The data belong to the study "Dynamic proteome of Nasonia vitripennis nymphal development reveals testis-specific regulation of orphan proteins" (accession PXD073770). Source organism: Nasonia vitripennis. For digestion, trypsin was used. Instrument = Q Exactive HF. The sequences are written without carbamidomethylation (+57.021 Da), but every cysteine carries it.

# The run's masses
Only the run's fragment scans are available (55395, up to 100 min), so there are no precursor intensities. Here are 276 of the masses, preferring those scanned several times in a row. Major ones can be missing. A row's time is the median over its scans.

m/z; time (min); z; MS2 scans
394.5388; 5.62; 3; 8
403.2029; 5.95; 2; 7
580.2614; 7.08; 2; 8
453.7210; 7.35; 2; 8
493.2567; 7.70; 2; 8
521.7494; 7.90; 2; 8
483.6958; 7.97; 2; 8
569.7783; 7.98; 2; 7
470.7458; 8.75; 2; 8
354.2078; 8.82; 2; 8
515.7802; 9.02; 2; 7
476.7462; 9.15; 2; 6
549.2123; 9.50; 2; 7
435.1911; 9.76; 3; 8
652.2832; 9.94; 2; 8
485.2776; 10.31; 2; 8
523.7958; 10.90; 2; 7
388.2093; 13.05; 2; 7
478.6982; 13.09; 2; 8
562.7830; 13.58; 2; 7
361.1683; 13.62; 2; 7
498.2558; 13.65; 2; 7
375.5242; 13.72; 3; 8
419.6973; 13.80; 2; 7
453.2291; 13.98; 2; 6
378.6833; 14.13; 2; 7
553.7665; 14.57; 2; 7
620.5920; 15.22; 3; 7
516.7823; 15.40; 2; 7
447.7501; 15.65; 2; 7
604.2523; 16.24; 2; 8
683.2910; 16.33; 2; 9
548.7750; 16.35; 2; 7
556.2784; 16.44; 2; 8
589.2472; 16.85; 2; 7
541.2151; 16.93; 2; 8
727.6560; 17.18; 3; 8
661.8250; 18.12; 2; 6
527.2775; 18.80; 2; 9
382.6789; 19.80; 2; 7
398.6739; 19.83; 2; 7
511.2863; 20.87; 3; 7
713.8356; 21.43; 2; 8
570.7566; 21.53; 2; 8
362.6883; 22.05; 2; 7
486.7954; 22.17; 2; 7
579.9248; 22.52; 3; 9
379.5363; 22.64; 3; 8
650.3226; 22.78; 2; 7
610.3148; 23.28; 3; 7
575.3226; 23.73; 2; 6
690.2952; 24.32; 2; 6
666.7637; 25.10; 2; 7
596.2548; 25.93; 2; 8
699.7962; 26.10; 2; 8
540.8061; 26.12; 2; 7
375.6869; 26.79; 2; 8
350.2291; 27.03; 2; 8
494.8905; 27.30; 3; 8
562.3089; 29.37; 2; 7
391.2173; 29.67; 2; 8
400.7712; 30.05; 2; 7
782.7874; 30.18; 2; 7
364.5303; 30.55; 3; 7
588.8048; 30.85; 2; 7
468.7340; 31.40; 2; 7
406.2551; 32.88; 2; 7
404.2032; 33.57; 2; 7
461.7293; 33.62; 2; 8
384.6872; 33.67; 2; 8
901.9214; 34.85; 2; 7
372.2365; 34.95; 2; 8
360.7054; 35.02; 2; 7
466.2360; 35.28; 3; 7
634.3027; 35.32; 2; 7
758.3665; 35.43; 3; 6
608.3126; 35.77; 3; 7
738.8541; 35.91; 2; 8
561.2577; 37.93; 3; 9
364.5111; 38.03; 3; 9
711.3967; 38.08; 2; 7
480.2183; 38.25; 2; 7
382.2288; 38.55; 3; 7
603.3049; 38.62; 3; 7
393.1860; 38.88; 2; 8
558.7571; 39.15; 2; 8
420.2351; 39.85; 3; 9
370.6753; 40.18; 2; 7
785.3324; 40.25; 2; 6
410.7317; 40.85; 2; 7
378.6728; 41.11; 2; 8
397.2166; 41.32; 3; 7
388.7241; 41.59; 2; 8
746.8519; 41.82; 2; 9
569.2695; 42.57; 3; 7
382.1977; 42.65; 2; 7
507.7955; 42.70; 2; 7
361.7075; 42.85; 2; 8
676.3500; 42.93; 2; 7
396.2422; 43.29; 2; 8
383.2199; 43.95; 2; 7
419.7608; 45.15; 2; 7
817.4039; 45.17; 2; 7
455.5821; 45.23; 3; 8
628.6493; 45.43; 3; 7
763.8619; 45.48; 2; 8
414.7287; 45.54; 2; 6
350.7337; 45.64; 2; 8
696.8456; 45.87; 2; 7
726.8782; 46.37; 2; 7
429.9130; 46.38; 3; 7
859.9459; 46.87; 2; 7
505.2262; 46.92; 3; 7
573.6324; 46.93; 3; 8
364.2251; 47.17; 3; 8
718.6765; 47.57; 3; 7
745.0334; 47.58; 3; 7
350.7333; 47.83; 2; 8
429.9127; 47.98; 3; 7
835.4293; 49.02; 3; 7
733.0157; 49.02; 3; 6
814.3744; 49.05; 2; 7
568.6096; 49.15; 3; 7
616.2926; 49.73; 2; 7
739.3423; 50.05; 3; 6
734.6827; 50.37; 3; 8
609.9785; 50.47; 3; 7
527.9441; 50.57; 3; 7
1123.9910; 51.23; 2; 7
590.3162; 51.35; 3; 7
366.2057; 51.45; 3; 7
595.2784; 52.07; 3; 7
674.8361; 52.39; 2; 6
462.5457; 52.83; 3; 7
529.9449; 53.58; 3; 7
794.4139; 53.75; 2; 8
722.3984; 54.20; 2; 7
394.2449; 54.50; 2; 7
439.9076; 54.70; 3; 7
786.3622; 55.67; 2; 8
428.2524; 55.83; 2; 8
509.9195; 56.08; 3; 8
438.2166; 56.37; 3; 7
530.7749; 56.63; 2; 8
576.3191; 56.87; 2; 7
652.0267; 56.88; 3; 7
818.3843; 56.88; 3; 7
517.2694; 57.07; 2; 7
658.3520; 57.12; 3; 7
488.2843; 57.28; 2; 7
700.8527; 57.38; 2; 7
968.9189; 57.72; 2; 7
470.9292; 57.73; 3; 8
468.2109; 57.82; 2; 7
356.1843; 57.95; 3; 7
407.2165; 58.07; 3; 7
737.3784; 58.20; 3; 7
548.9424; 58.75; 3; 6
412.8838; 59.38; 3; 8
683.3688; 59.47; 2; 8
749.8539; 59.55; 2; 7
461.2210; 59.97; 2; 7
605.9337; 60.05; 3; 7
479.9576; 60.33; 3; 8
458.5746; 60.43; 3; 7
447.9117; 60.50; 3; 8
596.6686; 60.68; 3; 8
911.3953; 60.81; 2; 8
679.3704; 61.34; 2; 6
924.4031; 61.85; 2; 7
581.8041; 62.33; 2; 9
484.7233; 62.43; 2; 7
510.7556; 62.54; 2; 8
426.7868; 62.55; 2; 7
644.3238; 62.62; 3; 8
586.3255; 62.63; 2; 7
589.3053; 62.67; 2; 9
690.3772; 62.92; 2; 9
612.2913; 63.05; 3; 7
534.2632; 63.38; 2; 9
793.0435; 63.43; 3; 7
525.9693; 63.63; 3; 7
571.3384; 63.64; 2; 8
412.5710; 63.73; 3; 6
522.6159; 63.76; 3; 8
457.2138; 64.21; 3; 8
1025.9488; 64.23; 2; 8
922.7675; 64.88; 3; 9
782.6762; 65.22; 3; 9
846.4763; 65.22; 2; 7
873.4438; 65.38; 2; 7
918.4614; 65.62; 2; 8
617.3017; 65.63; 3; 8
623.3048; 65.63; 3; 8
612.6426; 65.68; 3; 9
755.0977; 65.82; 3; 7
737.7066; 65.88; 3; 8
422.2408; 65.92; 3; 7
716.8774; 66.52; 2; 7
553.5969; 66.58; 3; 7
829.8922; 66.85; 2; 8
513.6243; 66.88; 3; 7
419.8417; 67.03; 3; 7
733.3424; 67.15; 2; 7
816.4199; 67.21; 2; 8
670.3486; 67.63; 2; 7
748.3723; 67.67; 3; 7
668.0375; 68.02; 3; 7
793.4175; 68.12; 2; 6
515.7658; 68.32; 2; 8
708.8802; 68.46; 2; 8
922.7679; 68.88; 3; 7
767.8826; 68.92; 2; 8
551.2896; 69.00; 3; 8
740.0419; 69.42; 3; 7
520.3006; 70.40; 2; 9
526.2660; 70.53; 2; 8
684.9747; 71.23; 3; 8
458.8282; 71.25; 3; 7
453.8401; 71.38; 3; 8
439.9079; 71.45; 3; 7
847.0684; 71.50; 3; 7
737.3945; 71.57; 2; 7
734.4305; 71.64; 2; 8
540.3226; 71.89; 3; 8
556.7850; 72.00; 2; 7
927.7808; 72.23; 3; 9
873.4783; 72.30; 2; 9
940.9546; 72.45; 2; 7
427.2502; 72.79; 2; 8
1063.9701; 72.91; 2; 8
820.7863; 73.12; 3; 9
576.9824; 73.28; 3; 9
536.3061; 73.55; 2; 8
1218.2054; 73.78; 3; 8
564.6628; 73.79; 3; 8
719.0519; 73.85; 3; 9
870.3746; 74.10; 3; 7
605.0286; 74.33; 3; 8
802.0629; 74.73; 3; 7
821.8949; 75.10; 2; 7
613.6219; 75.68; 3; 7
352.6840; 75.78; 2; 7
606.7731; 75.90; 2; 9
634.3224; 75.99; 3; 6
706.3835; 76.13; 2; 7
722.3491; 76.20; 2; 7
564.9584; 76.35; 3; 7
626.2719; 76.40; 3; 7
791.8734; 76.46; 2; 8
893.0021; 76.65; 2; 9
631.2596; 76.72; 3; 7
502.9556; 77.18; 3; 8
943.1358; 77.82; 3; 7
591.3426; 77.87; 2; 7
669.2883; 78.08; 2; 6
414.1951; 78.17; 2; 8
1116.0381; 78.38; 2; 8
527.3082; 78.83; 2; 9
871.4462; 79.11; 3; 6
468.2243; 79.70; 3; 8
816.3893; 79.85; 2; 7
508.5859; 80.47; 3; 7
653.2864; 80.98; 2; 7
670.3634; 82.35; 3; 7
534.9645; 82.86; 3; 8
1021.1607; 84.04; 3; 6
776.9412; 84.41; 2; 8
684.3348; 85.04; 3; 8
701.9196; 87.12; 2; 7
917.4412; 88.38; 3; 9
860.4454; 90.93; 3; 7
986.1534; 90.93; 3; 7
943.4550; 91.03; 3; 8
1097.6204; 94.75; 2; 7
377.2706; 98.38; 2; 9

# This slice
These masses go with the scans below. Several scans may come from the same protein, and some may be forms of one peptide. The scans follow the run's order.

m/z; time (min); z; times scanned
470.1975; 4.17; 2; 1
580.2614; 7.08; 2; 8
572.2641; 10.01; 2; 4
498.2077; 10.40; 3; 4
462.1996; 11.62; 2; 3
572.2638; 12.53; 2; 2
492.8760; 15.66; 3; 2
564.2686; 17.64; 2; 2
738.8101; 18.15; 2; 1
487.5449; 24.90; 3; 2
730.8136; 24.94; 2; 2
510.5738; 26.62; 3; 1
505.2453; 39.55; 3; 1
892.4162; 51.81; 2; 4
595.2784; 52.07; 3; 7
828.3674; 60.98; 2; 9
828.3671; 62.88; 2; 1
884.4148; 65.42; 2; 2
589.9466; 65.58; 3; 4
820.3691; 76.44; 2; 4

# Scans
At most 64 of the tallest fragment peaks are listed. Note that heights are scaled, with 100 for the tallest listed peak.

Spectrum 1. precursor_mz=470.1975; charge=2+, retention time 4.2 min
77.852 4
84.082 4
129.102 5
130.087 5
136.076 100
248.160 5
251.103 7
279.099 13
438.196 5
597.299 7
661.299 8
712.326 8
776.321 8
Likeliest peptide: YDM[Oxidation]EHTK (0.99)
Source protein: Uncharacterized protein (A0A7M7TCF4)
What each peak is: Imm-Y 136.076, b2 279.099, y6 776.321, y5 661.299, y6-CH4SO 712.326, y5-CH4SO 597.299, a2 251.103, y1-NH3 130.087, y1-H2O 129.102, y2 248.160, prec-CH4SO++ 438.196, Imm-K-NH3 84.082

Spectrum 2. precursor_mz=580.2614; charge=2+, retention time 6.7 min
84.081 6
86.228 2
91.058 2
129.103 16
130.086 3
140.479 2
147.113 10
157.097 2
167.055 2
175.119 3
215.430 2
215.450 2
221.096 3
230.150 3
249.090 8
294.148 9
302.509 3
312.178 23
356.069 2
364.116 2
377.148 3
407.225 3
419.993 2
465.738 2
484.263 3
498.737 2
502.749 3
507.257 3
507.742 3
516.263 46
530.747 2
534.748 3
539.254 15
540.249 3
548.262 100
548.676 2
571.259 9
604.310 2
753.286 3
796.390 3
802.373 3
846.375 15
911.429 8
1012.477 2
Likeliest peptide: M[Oxidation]TDKNM[Dioxidation]LMK (0.25); M[Oxidation]TDKNMLM[Dioxidation]K (0.10)
Same sequence; the site is what is uncertain.
Source protein: Uncharacterized protein (A0A7M7TCF4), if the peptide is right
What each peak is (first sequence): prec-CH4SO++ 548.262, y1-H2O 129.103, y1 147.113, prec-H2O++ 571.259, y7 911.429, b2 249.090, Imm-K-NH3 84.081, a2 221.096, y1-NH3 130.086, y8 1012.477, b3 364.116

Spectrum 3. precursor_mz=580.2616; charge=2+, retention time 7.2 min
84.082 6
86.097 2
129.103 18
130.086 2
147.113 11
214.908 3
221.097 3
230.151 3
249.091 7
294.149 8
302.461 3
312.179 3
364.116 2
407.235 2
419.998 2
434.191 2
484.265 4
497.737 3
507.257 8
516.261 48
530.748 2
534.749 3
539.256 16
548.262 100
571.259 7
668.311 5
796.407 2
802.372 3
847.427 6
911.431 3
Likeliest peptide: M[Oxidation]TDKNM[Dioxidation]LMK (0.45); M[Oxidation]TDKNMLM[Dioxidation]K (0.40)
Same sequence; the site is what is uncertain.
Source protein: Uncharacterized protein (A0A7M7TCF4)
What each peak is (first sequence): prec-CH4SO++ 548.262, y1-H2O 129.103, y1 147.113, b2 249.091, prec-H2O++ 571.259, Imm-K-NH3 84.082, y5 668.311, a2 221.097, y8-H2O++ 497.737, y7 911.431, y6 796.407, y1-NH3 130.086, Imm-L/I 86.097, b3 364.116

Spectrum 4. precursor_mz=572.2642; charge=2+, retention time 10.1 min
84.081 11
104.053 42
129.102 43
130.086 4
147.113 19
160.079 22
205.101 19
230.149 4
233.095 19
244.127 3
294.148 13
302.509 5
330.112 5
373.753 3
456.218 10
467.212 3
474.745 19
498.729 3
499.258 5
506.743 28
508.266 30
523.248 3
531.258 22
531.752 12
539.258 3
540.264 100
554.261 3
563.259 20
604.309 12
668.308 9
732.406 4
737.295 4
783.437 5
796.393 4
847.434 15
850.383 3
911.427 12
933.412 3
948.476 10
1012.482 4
Likeliest peptide: MTDKNM[Oxidation]LM[Oxidation]K (0.99)
Source protein: Uncharacterized protein (A0A7M7TCF4)
What each peak is: prec-CH4SO++ 540.264, y1-H2O 129.102, Imm-M 104.053, y8++ 506.743, prec-H2O++ 563.259, a2 205.101, y8-CH4SO++ 474.745, b2 233.095, y1 147.113, y7-CH4SO 847.434, y2 294.148, y5-CH4SO 604.309, y7 911.427, Imm-K-NH3 84.081, y8-CH4SO 948.476, y7++ 456.218, y5 668.308, b3-H2O 330.112, y6-CH4SO 732.406, y2-CH4SO 230.149, y8 1012.482, y6 796.393, y1-NH3 130.086, b6 737.295, b7 850.383, b8-CH4SO 933.412, y4 554.261

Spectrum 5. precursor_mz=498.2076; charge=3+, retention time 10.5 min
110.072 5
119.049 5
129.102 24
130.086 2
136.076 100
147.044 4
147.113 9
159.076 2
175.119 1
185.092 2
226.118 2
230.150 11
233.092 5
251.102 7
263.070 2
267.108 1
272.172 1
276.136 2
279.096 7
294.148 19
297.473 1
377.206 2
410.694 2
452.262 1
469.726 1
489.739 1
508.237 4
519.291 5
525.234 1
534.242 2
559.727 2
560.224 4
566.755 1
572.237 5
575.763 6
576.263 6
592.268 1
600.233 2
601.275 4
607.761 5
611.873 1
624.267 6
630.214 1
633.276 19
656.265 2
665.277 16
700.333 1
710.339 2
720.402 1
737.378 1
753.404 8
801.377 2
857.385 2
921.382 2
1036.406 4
Likeliest peptide: YDM[Oxidation]EHTKYDM[Oxidation]K (0.99)
Source protein: Uncharacterized protein (A0A7M7TCF4)
What each peak is: Imm-Y 136.076, y1-H2O 129.102, y2 294.148, y10-CH4SO++ 633.276, y10++ 665.277, y2-CH4SO 230.150, y1 147.113, a2 251.102, b2 279.096, y9-CH4SO++ isotope 576.263, y9-CH4SO++ 575.763, y9++ 607.761, Imm-H 110.072, y4 572.237, y4-CH4SO 508.237, y10-H2O++ 656.265, b9++ 600.233, y6 801.377, y1-NH3 130.086, b7 921.382, y8++ 534.242, int. DM[Oxidation] 263.070, y2-H2O 276.136, y8-H2O++ 525.234, y6-CH4SO 737.378, int. EH 267.108, y5 700.333, y7++ 469.726

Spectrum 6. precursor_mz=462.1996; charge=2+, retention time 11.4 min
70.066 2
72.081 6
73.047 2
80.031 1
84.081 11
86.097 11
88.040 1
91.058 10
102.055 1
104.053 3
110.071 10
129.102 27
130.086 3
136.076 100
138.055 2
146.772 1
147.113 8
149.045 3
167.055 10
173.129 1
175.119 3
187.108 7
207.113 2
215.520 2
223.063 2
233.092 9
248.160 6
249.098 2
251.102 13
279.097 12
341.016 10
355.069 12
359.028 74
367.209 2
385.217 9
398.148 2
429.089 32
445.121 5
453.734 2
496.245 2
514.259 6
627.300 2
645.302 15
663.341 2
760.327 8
Against scan 1, the neutral mass is about 16.00 Da lighter. The peaks in common include scan 1's b2 and y2. Shifted by that mass: scan 1's y5 to 645.302, y6 to 760.327.
Likeliest peptide: YDMEHTK (0.99)
Source protein: Uncharacterized protein (A0A7M7TCF4)
What each peak is: Imm-Y 136.076, y1-H2O 129.102, y5 645.302, a2 251.102, b2 279.097, Imm-K-NH3 84.081, Imm-H 110.071, y3 385.217, y1 147.113, y6 760.327, y2 248.160, y4 514.259, y1-NH3 130.086, Imm-M 104.053, y3-H2O 367.209, y5-H2O 627.300, int. MEH 398.148, y4-H2O 496.245, Imm-E 102.055, Imm-D 88.040

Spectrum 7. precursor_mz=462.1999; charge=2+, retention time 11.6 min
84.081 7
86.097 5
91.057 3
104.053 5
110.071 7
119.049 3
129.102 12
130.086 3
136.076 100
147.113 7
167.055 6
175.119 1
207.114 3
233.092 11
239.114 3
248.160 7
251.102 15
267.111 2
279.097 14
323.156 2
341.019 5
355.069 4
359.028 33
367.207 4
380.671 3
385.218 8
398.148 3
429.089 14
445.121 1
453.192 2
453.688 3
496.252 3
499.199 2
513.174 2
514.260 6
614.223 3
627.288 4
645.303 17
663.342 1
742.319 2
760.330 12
Same precursor as scan 6 and at about the same time. Shared peaks include scan 6's b2, y1, y2, y3, y4, y5 and y6.
Likeliest peptide: YDMEHTK (0.99)
Source protein: Uncharacterized protein (A0A7M7TCF4)
What each peak is: Imm-Y 136.076, y5 645.303, a2 251.102, b2 279.097, y6 760.330, y1-H2O 129.102, y3 385.218, Imm-H 110.071, y1 147.113, Imm-K-NH3 84.081, y2 248.160, y4 514.260, Imm-M 104.053, y5-H2O 627.288, y3-H2O 367.207, prec-NH3++ 453.688, int. MEH 398.148, y4-H2O 496.252, y1-NH3 130.086, int. HT 239.114, y6++ 380.671, int. DMEH 513.174, int. MEHT 499.199, y6-H2O 742.319, int. EH 267.111, y5++ 323.156, prec-H2O++ 453.192

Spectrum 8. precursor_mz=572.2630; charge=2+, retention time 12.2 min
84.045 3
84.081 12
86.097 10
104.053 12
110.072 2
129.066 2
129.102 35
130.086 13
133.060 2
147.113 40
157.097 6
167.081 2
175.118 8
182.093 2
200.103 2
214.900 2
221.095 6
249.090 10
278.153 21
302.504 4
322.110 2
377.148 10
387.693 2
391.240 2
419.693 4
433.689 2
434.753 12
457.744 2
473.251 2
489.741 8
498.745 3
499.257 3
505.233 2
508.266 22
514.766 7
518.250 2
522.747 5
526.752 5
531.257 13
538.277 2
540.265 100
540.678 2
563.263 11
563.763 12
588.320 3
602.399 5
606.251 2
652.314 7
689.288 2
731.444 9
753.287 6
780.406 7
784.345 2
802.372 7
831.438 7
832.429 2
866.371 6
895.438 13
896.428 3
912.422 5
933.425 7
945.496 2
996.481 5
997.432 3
Likeliest peptide: M[Oxidation]TDKNM[Oxidation]LMK (0.99)
Source protein: Uncharacterized protein (A0A7M7TCF4)
What each peak is: prec-CH4SO++ 540.265, y1 147.113, y1-H2O 129.102, y2 278.153, y1-NH3 130.086, y7 895.438, prec-H2O++ isotope 563.763, Imm-K-NH3 84.081, Imm-M 104.053, prec-H2O++ 563.263, b2 249.090, Imm-L/I 86.097, b6++ 377.148, y8-H2O++ 489.741, y7-CH4SO 831.438, y6 780.406, b7-CH4SO 802.372, y5 652.314, b7 866.371, a2 221.095, b6 753.287, y8 996.481, y5-CH4SO 588.320, y8++ 498.745, b7++ 433.689, y3 391.240, b5 606.251, y4 538.277, b6-CH4SO 689.288

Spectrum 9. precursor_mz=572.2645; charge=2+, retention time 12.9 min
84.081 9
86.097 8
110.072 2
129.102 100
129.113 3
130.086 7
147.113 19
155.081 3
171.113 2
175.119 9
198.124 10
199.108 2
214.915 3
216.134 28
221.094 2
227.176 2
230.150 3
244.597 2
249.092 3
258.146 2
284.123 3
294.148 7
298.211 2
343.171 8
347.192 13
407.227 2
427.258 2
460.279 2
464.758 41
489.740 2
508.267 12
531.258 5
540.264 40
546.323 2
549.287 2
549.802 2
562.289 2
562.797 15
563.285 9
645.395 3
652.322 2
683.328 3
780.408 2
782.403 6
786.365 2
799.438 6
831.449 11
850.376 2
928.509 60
The same precursor as scan 4, but 3 min later. A modification may sit on another residue here, which would move the fragments between the two sites. The peaks in common include that scan's b7, y1 and y2.
Likeliest peptide: M[Oxidation]TDKNMLM[Oxidation]K (0.90)
Source protein: Uncharacterized protein (A0A7M7TCF4)
What each peak is: y1-H2O 129.102, prec-CH4SO++ 540.264, y1 147.113, Imm-K-NH3 84.081, Imm-L/I 86.097, y1-NH3 130.086, y2 294.148, y2-CH4SO 230.150, b2 249.092, y5 652.322, b7 850.376, y6 780.408, y8-H2O++ 489.740, a2 221.094, y3 407.227
Apparently also in the isolation window: SKPGEVTQAVK (2+), giving b2 216.134, y5 546.323, y6 645.395, y8 831.449, y9 928.509

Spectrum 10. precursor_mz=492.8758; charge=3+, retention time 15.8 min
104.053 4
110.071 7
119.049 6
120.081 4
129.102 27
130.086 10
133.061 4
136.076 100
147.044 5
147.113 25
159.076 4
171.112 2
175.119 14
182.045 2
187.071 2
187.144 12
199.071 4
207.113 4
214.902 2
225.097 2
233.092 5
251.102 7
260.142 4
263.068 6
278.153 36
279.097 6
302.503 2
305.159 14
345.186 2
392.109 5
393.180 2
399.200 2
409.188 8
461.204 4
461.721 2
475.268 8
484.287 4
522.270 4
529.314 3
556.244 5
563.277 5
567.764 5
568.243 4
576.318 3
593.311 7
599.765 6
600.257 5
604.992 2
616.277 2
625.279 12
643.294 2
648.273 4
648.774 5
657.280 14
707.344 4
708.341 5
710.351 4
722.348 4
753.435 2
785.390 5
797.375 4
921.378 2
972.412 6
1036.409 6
Compared with scan 5, the neutral mass is about 16.00 Da lighter. Shared peaks include scan 5's b2, b7 and y1. Shifted by that mass, divided by the ion's charge: that scan's y2 to 278.153, y4 to 556.244, y6 to 785.390, y7++ to 461.721, y9++ to 599.765.
Likeliest peptide: YDM[Oxidation]EHTKYDMK (0.99)
Source protein: Uncharacterized protein (A0A7M7TCF4)
What each peak is: Imm-Y 136.076, y2 278.153, y1-H2O 129.102, y1 147.113, y10++ 657.280, y10-CH4SO++ 625.279, y1-NH3 130.086, a2 251.102, Imm-H 110.071, y9++ 599.765, b2 279.097, int. DM[Oxidation] 263.068, y9-CH4SO++ 567.764, y10-H2O++ isotope 648.774, y4 556.244, y6 785.390, int. DM[Oxidation]E 392.109, y2-H2O 260.142, Imm-M 104.053, y10-H2O++ 648.273, y7++ 461.721, y3 393.180, b7 921.378

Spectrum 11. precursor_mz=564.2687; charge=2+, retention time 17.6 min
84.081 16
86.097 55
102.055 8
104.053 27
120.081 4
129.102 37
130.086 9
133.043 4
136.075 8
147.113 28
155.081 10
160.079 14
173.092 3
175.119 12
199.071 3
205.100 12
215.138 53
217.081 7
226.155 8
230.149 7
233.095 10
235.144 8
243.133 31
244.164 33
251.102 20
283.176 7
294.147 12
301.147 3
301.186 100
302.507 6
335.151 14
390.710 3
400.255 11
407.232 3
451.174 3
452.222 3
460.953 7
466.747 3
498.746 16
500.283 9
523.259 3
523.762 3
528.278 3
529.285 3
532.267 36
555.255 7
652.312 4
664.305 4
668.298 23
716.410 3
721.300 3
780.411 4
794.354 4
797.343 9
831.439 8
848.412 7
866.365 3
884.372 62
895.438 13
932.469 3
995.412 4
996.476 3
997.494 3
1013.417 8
Against scan 8, this peptide measures about 15.99 Da lighter. The peaks in common include that scan's y1, y5, y6, y7, y8 and y8++. Moved by the same mass: that scan's b2 to 233.095.
Likeliest peptide: MTDKNMLM[Oxidation]K (0.99)
Source protein: Uncharacterized protein (A0A7M7TCF4)
What each peak is: Imm-L/I 86.097, y1-H2O 129.102, prec-CH4SO++ 532.267, y1 147.113, Imm-M 104.053, Imm-K-NH3 84.081, y8++ 498.746, y7 895.438, y2 294.147, a2 205.100, b2 233.095, y1-NH3 130.086, y7-CH4SO 831.439, prec-H2O++ 555.255, y2-CH4SO 230.149, y5 652.312, y6 780.411, y6++ 390.710, y8 996.476, y8-CH4SO++ 466.747, b6 721.300, y3 407.232, y6-CH4SO 716.410
Apparently also in the isolation window: LESESENYR (2+), giving y1 175.119, b2 243.133, y3 452.222, y5 668.298, y6 797.343, y7 884.372, y8 1013.417

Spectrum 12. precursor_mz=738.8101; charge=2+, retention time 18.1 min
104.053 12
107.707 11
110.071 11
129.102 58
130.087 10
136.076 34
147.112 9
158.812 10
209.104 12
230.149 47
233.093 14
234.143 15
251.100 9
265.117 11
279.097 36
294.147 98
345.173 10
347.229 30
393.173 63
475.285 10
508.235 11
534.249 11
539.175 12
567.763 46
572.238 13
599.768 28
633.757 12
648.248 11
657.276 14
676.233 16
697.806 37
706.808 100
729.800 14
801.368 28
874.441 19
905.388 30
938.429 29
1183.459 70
The same neutral mass as scan 10, at another charge, but 2 min later. A modification may sit on another residue here, which would move the fragments between the two sites. Recurring here: scan 10's b2, y1, y9++ and y10++.
Likeliest peptide: YDMEHTKYDM[Oxidation]K (0.99)
Source protein: Uncharacterized protein (A0A7M7TCF4)
What each peak is: prec-CH4SO++ 706.808, y2 294.147, b9 1183.459, y1-H2O 129.102, y2-CH4SO 230.149, y9-CH4SO++ 567.763, b2 279.097, Imm-Y 136.076, b7 905.388, y7 938.429, y9++ 599.768, y6 801.368, y7-CH4SO 874.441, b5 676.233, prec-H2O++ 729.800, y10++ 657.276, y4 572.238, Imm-M 104.053, b4 539.175, Imm-H 110.071, y4-CH4SO 508.235, y8++ 534.249, y3-CH4SO 345.173, y1-NH3 130.087, y1 147.112, a2 251.100

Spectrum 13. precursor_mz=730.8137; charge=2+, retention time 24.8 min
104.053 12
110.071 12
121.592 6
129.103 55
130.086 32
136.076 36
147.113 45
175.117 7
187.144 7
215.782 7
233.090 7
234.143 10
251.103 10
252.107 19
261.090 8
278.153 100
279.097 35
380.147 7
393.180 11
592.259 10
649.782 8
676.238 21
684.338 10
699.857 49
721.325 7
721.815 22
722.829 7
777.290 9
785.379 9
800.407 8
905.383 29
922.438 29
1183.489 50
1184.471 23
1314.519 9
Relative to scan 10, the neutral mass is about 15.99 Da lighter. Recurring here: that scan's b2, y1, y2, y3 and y6. Shifted by that mass: that scan's b7 to 905.383.
Likeliest peptide: YDMEHTKYDMK (0.99)
Source protein: Uncharacterized protein (A0A7M7TCF4)
What each peak is: y2 278.153, y1-H2O 129.103, y1 147.113, Imm-Y 136.076, b2 279.097, y1-NH3 130.086, b7 905.383, y7 922.438, prec-H2O++ 721.815, b5 676.238, Imm-M 104.053, Imm-H 110.071, y3 393.180, y5 684.338, a2 251.103, b6 777.290, y6 785.379, b10 1314.519, b2-H2O 261.090, b6-H2O++ 380.147

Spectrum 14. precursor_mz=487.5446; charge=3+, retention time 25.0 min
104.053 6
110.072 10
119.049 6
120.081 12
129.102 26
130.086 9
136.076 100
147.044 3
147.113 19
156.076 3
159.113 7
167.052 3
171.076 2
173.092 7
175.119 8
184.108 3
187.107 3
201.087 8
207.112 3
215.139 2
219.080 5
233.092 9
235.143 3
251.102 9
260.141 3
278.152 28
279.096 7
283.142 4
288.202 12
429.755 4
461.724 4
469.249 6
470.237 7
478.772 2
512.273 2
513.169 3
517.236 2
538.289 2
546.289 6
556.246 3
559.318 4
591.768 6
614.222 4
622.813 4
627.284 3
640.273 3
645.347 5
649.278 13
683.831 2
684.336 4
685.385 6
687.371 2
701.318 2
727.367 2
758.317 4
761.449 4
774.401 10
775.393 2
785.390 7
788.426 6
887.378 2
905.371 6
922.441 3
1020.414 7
The same neutral mass as scan 13, at another charge and at about the same time. The peaks in common include that scan's b2, b7, y1, y2, y5, y6 and y7.
Likeliest peptide: YDMEHTKYDMK (0.99)
Source protein: Uncharacterized protein (A0A7M7TCF4)
What each peak is: Imm-Y 136.076, y2 278.152, y1-H2O 129.102, y1 147.113, y10++ 649.278, Imm-H 110.072, a2 251.102, y1-NH3 130.086, y6 785.390, b2 279.096, y9++ 591.768, b7 905.371, Imm-M 104.053, y7++ 461.724, y5 684.336, y10-H2O++ 640.273, y2-H2O 260.141, y7 922.441, y4 556.246, y8-H2O++ 517.236, b7-H2O 887.378

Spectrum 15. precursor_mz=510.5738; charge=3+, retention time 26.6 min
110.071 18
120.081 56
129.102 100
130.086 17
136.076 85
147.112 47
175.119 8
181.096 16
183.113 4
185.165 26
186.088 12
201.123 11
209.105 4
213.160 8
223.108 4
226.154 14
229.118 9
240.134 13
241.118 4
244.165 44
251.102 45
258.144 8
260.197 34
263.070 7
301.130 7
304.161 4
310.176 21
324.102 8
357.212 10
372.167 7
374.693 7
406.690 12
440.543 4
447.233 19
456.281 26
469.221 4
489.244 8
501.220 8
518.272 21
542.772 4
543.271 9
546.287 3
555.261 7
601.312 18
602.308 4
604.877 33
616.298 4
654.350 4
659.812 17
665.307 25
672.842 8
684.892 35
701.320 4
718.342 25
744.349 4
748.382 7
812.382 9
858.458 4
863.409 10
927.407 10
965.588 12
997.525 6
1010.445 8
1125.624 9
Likeliest peptide: KEVVM[Oxidation]DFM[Oxidation]AHYK (0.99)
Source protein: Uncharacterized protein (A0A7M7TCF4)
What each peak is: y1-H2O 129.102, Imm-Y 136.076, Imm-F 120.081, y1 147.112, b4 456.281, y5 665.307, b6 718.342, y2 310.176, y4 518.272, y3 447.233, y5-CH4SO 601.312, Imm-H 110.071, y1-NH3 130.086, b2-H2O 240.134, y6++ 406.690, int. EV-CO 201.123, y7 927.407, b3 357.212, y7-CH4SO 863.409, int. EV 229.118, y6 812.382, b2 258.144, y8-CH4SO 1010.445, prec-CH4SO+++ 489.244, int. HY 301.130, y6-CH4SO++ 374.693, int. AHY 372.167, int. M[Oxidation]D 263.070, int. AH 209.105, b2-NH3 241.118

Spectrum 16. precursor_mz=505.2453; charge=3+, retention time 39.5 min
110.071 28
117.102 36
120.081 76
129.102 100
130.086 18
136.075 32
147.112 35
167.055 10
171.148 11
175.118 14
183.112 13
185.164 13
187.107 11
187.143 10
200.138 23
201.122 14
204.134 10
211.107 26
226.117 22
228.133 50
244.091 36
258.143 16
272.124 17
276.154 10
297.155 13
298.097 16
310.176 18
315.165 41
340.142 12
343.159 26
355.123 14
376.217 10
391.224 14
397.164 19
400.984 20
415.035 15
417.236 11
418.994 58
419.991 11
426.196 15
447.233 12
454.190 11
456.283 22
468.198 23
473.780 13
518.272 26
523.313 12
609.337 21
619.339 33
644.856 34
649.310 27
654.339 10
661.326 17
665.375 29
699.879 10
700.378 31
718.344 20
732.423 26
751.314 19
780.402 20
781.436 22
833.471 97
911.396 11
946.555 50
Against scan 15, this peptide measures about 15.99 Da lighter. The peaks in common include that scan's b2, b4, b6, y1, y2, y3 and y4. Moved by the same mass: that scan's y5 to 649.310.
Likeliest peptide: KEVVM[Oxidation]DFMAHYK (0.99)
Source protein: Uncharacterized protein (A0A7M7TCF4)
What each peak is: y1-H2O 129.102, Imm-F 120.081, y1 147.112, Imm-Y 136.075, Imm-H 110.071, y5 649.310, y4 518.272, b4 456.283, b6 718.344, y1-NH3 130.086, y2 310.176, b2 258.143, int. MAH 340.142, y3 447.233, y7 911.396, b6-CH4SO 654.339
Apparently also in the isolation window: VQAGDVITIDKATGK (3+), giving y2 204.134, b2 228.133, y4 376.217, y6 619.339, y7 732.423, y8 833.471, y9 946.555

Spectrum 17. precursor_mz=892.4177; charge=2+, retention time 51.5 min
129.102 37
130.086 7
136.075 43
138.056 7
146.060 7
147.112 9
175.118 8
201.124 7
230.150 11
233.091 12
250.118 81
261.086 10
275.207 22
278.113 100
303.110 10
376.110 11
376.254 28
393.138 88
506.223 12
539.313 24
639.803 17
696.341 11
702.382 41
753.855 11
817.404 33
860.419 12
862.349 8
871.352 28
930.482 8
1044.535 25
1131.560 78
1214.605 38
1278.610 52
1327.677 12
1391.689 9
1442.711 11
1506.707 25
Likeliest peptide: NYDIM[Oxidation]SNIDYYTKK (0.99)
Source protein: Uncharacterized protein (A0A7M7TCF4)
What each peak is: b2 278.113, b3 393.138, a2 250.118, y9 1131.560, y10 1278.610, Imm-Y 136.075, y5 702.382, y10-CH4SO 1214.605, y1-H2O 129.102, y6 817.404, y3 376.254, y8 1044.535, y12 1506.707, y4 539.313, y2 275.207, y10++ 639.803, b4 506.223, y11-CH4SO 1327.677, y12-CH4SO 1442.711, y11++ 696.341, int. TK 230.150, y12++ 753.855, b3-NH3 376.110, b2-NH3 261.086, y1 147.112, y11 1391.689, y7 930.482, y1-NH3 130.086

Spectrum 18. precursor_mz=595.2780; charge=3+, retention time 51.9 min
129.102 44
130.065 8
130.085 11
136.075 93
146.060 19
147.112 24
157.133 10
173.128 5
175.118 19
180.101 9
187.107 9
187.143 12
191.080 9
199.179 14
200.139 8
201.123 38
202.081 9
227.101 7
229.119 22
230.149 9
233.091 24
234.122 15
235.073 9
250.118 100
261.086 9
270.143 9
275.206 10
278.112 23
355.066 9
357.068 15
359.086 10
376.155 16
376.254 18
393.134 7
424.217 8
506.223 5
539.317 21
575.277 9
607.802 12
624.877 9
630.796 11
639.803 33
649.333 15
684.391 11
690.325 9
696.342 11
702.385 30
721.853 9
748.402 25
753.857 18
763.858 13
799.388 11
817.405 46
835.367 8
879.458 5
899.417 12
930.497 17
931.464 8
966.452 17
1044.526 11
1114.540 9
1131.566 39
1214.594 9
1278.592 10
Same neutral mass as scan 17, in a different charge state and at about the same time. Shared peaks include that scan's y6, y7, y8, y9, y10, y10++, y11++ and y12++.
Likeliest peptide: NYDIM[Oxidation]SNIDYYTKK (0.99)
Source protein: Uncharacterized protein (A0A7M7TCF4)
What each peak is: a2 250.118, Imm-Y 136.075, y6 817.405, y1-H2O 129.102, y9 1131.566, int. DI-CO 201.123, y10++ 639.803, y5 702.385, y1 147.112, b2 278.112, int. DI 229.119, y4 539.317, y12++ 753.857, y3 376.254, y7 930.497, int. DIM[Oxidation] 376.155, y10-CH4SO++ 607.802, y11++ 696.342, y1-NH3 130.085, y6-H2O 799.388, y10-H2O++ 630.796, y8 1044.526, y2 275.206, y10 1278.592, y12-CH4SO++ 721.853, b2-NH3 261.086, int. TK 230.149, int. M[Oxidation]S 235.073, y10-CH4SO 1214.594, y9-NH3 1114.540, int. SN 202.081, b3 393.134, b4 506.223

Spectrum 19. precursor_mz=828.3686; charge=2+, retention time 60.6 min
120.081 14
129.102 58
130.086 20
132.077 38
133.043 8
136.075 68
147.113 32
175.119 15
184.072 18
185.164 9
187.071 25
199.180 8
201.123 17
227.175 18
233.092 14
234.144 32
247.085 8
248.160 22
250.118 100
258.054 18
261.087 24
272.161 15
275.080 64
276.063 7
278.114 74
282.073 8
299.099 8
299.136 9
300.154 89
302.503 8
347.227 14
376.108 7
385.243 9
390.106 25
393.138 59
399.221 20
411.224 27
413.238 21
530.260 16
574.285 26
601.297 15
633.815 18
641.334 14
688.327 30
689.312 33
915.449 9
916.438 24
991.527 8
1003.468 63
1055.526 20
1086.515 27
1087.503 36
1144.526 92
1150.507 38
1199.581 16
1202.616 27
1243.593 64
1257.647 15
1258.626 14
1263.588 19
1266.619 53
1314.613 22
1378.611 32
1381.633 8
Compared with scan 18, this peptide measures about 128.09 Da lighter. Shared peaks include scan 18's b2, b3 and y1. Shifted by that mass: scan 18's y3 to 248.160 (y2 here), y4 to 411.224 (y3 here), y5 to 574.285 (y4 here), y6 to 689.312 (y5 here), y8 to 916.438 (y7 here).
Likeliest peptide: NYDIM[Oxidation]SNIDYYTK (0.99)
Source protein: Uncharacterized protein (A0A7M7TCF4)
What each peak is: a2 250.118, b2 278.114, Imm-Y 136.075, y8 1003.468, b3 393.138, y1-H2O 129.102, y9 1150.507, y5 689.312, y1 147.113, y11 1378.611, y3 411.224, y4 574.285, b2-NH3 261.087, y7 916.438, y2 248.160, y11-CH4SO 1314.613, y1-NH3 130.086, y10 1263.588, b3-NH3 376.108
Apparently also in the isolation window: GEIIVGGDNISAGYYK (2+), giving b2 187.071, b3 300.154, b4 413.238, y4 530.260, y5 601.297, y6 688.327, y8 915.449, y10 1087.503, y11 1144.526, y12 1243.593

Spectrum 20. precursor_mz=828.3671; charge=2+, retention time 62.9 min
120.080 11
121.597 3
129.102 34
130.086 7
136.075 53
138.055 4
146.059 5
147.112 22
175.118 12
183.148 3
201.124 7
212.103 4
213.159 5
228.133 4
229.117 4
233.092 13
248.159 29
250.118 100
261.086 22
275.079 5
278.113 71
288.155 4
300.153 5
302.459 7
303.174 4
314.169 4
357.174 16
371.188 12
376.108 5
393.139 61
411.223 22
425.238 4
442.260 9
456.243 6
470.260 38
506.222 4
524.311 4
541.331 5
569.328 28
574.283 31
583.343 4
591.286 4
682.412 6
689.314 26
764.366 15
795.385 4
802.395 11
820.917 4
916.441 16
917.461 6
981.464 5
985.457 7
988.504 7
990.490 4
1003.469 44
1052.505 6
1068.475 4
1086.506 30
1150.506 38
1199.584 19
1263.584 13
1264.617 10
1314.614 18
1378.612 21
Same precursor as scan 19, but 2 min later. The peaks in common include that scan's y3, y4, y5, y7, y8, y9, y10 and y11.
Likeliest peptide: NYDIM[Oxidation]SNIDYYTK (0.99)
Source protein: Uncharacterized protein (A0A7M7TCF4)
What each peak is: a2 250.118, b2 278.113, b3 393.139, Imm-Y 136.075, y8 1003.469, y9 1150.506, y1-H2O 129.102, y4 574.283, y9-CH4SO 1086.506, y2 248.159, y5 689.314, y1 147.112, y3 411.223, b2-NH3 261.086, y11 1378.612, y10-CH4SO 1199.584, y11-CH4SO 1314.614, y7 916.441, y10 1263.584, y6 802.395, int. DI-CO 201.124, y1-NH3 130.086, y8-H2O 985.457, b3-NH3 376.108, int. NI 228.133, int. DI 229.117, b4 506.222

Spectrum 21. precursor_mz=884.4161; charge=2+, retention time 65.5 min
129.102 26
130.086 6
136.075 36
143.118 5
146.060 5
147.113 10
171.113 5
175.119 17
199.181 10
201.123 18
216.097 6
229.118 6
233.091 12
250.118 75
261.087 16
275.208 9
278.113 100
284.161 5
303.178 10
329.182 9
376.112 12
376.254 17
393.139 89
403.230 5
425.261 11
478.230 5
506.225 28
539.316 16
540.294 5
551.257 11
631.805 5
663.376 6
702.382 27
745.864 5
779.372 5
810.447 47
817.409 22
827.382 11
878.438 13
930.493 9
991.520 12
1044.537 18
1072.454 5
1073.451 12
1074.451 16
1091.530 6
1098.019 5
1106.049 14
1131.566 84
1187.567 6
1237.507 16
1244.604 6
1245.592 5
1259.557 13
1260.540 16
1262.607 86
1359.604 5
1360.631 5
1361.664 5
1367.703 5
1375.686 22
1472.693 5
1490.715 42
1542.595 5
Against scan 18, the neutral mass is about 15.99 Da lighter. The peaks in common include scan 18's y2, y3, y4, y5, y6, y7, y8 and y9. Moved by the same mass, divided by the ion's charge: that scan's y10 to 1262.607, y10++ to 631.805, y12++ to 745.864.
Likeliest peptide: NYDIMSNIDYYTKK (0.99)
Source protein: Uncharacterized protein (A0A7M7TCF4)
What each peak is: b2 278.113, b3 393.139, y10 1262.607, y9 1131.566, a2 250.118, y12 1490.715, Imm-Y 136.075, b4 506.225, y5 702.382, y1-H2O 129.102, y11 1375.686, y6 817.409, y8 1044.537, int. DI-CO 201.123, y3 376.254, b2-NH3 261.087, y4 539.316, b3-NH3 376.112, y1 147.113, y2 275.208, y7 930.493, y1-NH3 130.086, y10-H2O 1244.604, int. DI 229.118, y10++ 631.805, y12++ 745.864, a4 478.230, y12-H2O 1472.693, y10-NH3 1245.592

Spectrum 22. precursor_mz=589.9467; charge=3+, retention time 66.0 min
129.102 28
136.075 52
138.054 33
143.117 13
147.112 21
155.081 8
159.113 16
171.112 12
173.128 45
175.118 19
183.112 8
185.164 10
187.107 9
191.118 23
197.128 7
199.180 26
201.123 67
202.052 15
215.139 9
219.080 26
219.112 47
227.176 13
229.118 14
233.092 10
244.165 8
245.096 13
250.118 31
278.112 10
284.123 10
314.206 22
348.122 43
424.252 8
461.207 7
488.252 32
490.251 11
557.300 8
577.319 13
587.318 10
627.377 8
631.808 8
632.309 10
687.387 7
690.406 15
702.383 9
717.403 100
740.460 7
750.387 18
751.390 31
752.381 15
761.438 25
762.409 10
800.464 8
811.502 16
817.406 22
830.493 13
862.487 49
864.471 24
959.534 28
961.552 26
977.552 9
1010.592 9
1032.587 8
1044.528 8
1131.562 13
The same neutral mass as scan 21, at another charge. Shared peaks include that scan's b2, y1, y5, y6, y8, y9 and y10++.
Likeliest peptide: NYDIMSNIDYYTKK (0.90)
Source protein: Uncharacterized protein (A0A7M7TCF4)
What each peak is: Imm-Y 136.075, a2 250.118, y1-H2O 129.102, y6 817.406, y1 147.112, y9 1131.562, b2 278.112, y10++ isotope 632.309, y5 702.383, y8 1044.528, y10++ 631.808
Apparently also in the isolation window: SIIIYVPM[Oxidation]PK (2+), giving b2 201.123, y2 244.165, b3 314.206, y4 488.252, y5 587.318, y6 750.387

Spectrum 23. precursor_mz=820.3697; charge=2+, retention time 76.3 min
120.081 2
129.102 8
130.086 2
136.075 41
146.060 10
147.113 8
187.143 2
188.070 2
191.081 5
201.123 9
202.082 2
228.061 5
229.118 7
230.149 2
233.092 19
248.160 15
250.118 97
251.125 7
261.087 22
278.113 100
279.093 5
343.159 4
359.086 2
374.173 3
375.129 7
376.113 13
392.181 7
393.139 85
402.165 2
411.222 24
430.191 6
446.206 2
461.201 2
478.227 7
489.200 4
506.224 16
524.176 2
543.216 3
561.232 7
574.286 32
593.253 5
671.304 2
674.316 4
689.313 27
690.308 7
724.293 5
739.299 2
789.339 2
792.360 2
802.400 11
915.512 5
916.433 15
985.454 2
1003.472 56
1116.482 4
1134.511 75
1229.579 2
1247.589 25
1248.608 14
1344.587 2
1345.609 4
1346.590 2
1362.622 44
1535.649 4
Against scan 20, the neutral mass is about 15.99 Da lighter. Shared peaks include that scan's y1, y2, y3, y4, y5, y6, y7 and y8. Moved by the same mass: that scan's y9 to 1134.511, y10 to 1247.589, y11 to 1362.622.
Likeliest peptide: NYDIMSNIDYYTK (0.99)
Source protein: Uncharacterized protein (A0A7M7TCF4)
What each peak is: b2 278.113, a2 250.118, b3 393.139, y9 1134.511, y8 1003.472, y11 1362.622, Imm-Y 136.075, y4 574.286, y5 689.313, y10 1247.589, y3 411.222, b2-NH3 261.087, b4 506.224, y2 248.160, y7 916.433, b3-NH3 376.113, y6 802.400, int. DI-CO 201.123, y1 147.113, y1-H2O 129.102, b3-H2O 375.129, a4 478.227, int. DI 229.118, int. YDI 392.181, int. SNID 430.191, b6 724.293, int. NID 343.159, b4-NH3 489.200, y1-NH3 130.086, y8-H2O 985.454, int. SN 202.082, y10-H2O 1229.579, y5-H2O 671.304, y2-H2O 230.149, int. IMSN 446.206

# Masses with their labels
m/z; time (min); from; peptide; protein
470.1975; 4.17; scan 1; YDM[Oxidation]EHTK; Uncharacterized protein (A0A7M7TCF4)
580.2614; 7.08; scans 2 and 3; M[Oxidation]TDKNM[Dioxidation]LMK (site uncertain); Uncharacterized protein (A0A7M7TCF4)
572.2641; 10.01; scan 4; MTDKNM[Oxidation]LM[Oxidation]K; Uncharacterized protein (A0A7M7TCF4)
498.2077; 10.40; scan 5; YDM[Oxidation]EHTKYDM[Oxidation]K; Uncharacterized protein (A0A7M7TCF4)
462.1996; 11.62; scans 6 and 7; YDMEHTK; Uncharacterized protein (A0A7M7TCF4)
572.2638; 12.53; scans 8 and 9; M[Oxidation]TDKNM[Oxidation]LMK; Uncharacterized protein (A0A7M7TCF4)
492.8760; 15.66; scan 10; YDM[Oxidation]EHTKYDMK; Uncharacterized protein (A0A7M7TCF4)
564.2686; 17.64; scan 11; MTDKNMLM[Oxidation]K; Uncharacterized protein (A0A7M7TCF4)
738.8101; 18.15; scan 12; YDMEHTKYDM[Oxidation]K; Uncharacterized protein (A0A7M7TCF4)
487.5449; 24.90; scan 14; YDMEHTKYDMK; Uncharacterized protein (A0A7M7TCF4)
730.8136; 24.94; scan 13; YDMEHTKYDMK; Uncharacterized protein (A0A7M7TCF4)
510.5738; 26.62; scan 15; KEVVM[Oxidation]DFM[Oxidation]AHYK; Uncharacterized protein (A0A7M7TCF4)
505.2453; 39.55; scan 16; KEVVM[Oxidation]DFMAHYK; Uncharacterized protein (A0A7M7TCF4)
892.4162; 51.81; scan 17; NYDIM[Oxidation]SNIDYYTKK; Uncharacterized protein (A0A7M7TCF4)
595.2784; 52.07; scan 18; NYDIM[Oxidation]SNIDYYTKK; Uncharacterized protein (A0A7M7TCF4)
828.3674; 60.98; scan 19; NYDIM[Oxidation]SNIDYYTK; Uncharacterized protein (A0A7M7TCF4)
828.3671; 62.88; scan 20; NYDIM[Oxidation]SNIDYYTK; Uncharacterized protein (A0A7M7TCF4)
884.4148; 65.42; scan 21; NYDIMSNIDYYTKK; Uncharacterized protein (A0A7M7TCF4)
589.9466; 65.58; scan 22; NYDIMSNIDYYTKK; Uncharacterized protein (A0A7M7TCF4)
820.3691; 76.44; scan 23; NYDIMSNIDYYTK; Uncharacterized protein (A0A7M7TCF4)

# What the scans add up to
- Scans 1, 3, 4, 5, 6, 7, 8, 9, 10, 11, 12, 13, 14, 15, 16, 17, 18, 19, 20, 21, 22 and 23: 6 peptides of Uncharacterized protein (A0A7M7TCF4). These scans cover residues 25-44 and 71-95 of its 782 residues. Scan 2 may belong here too.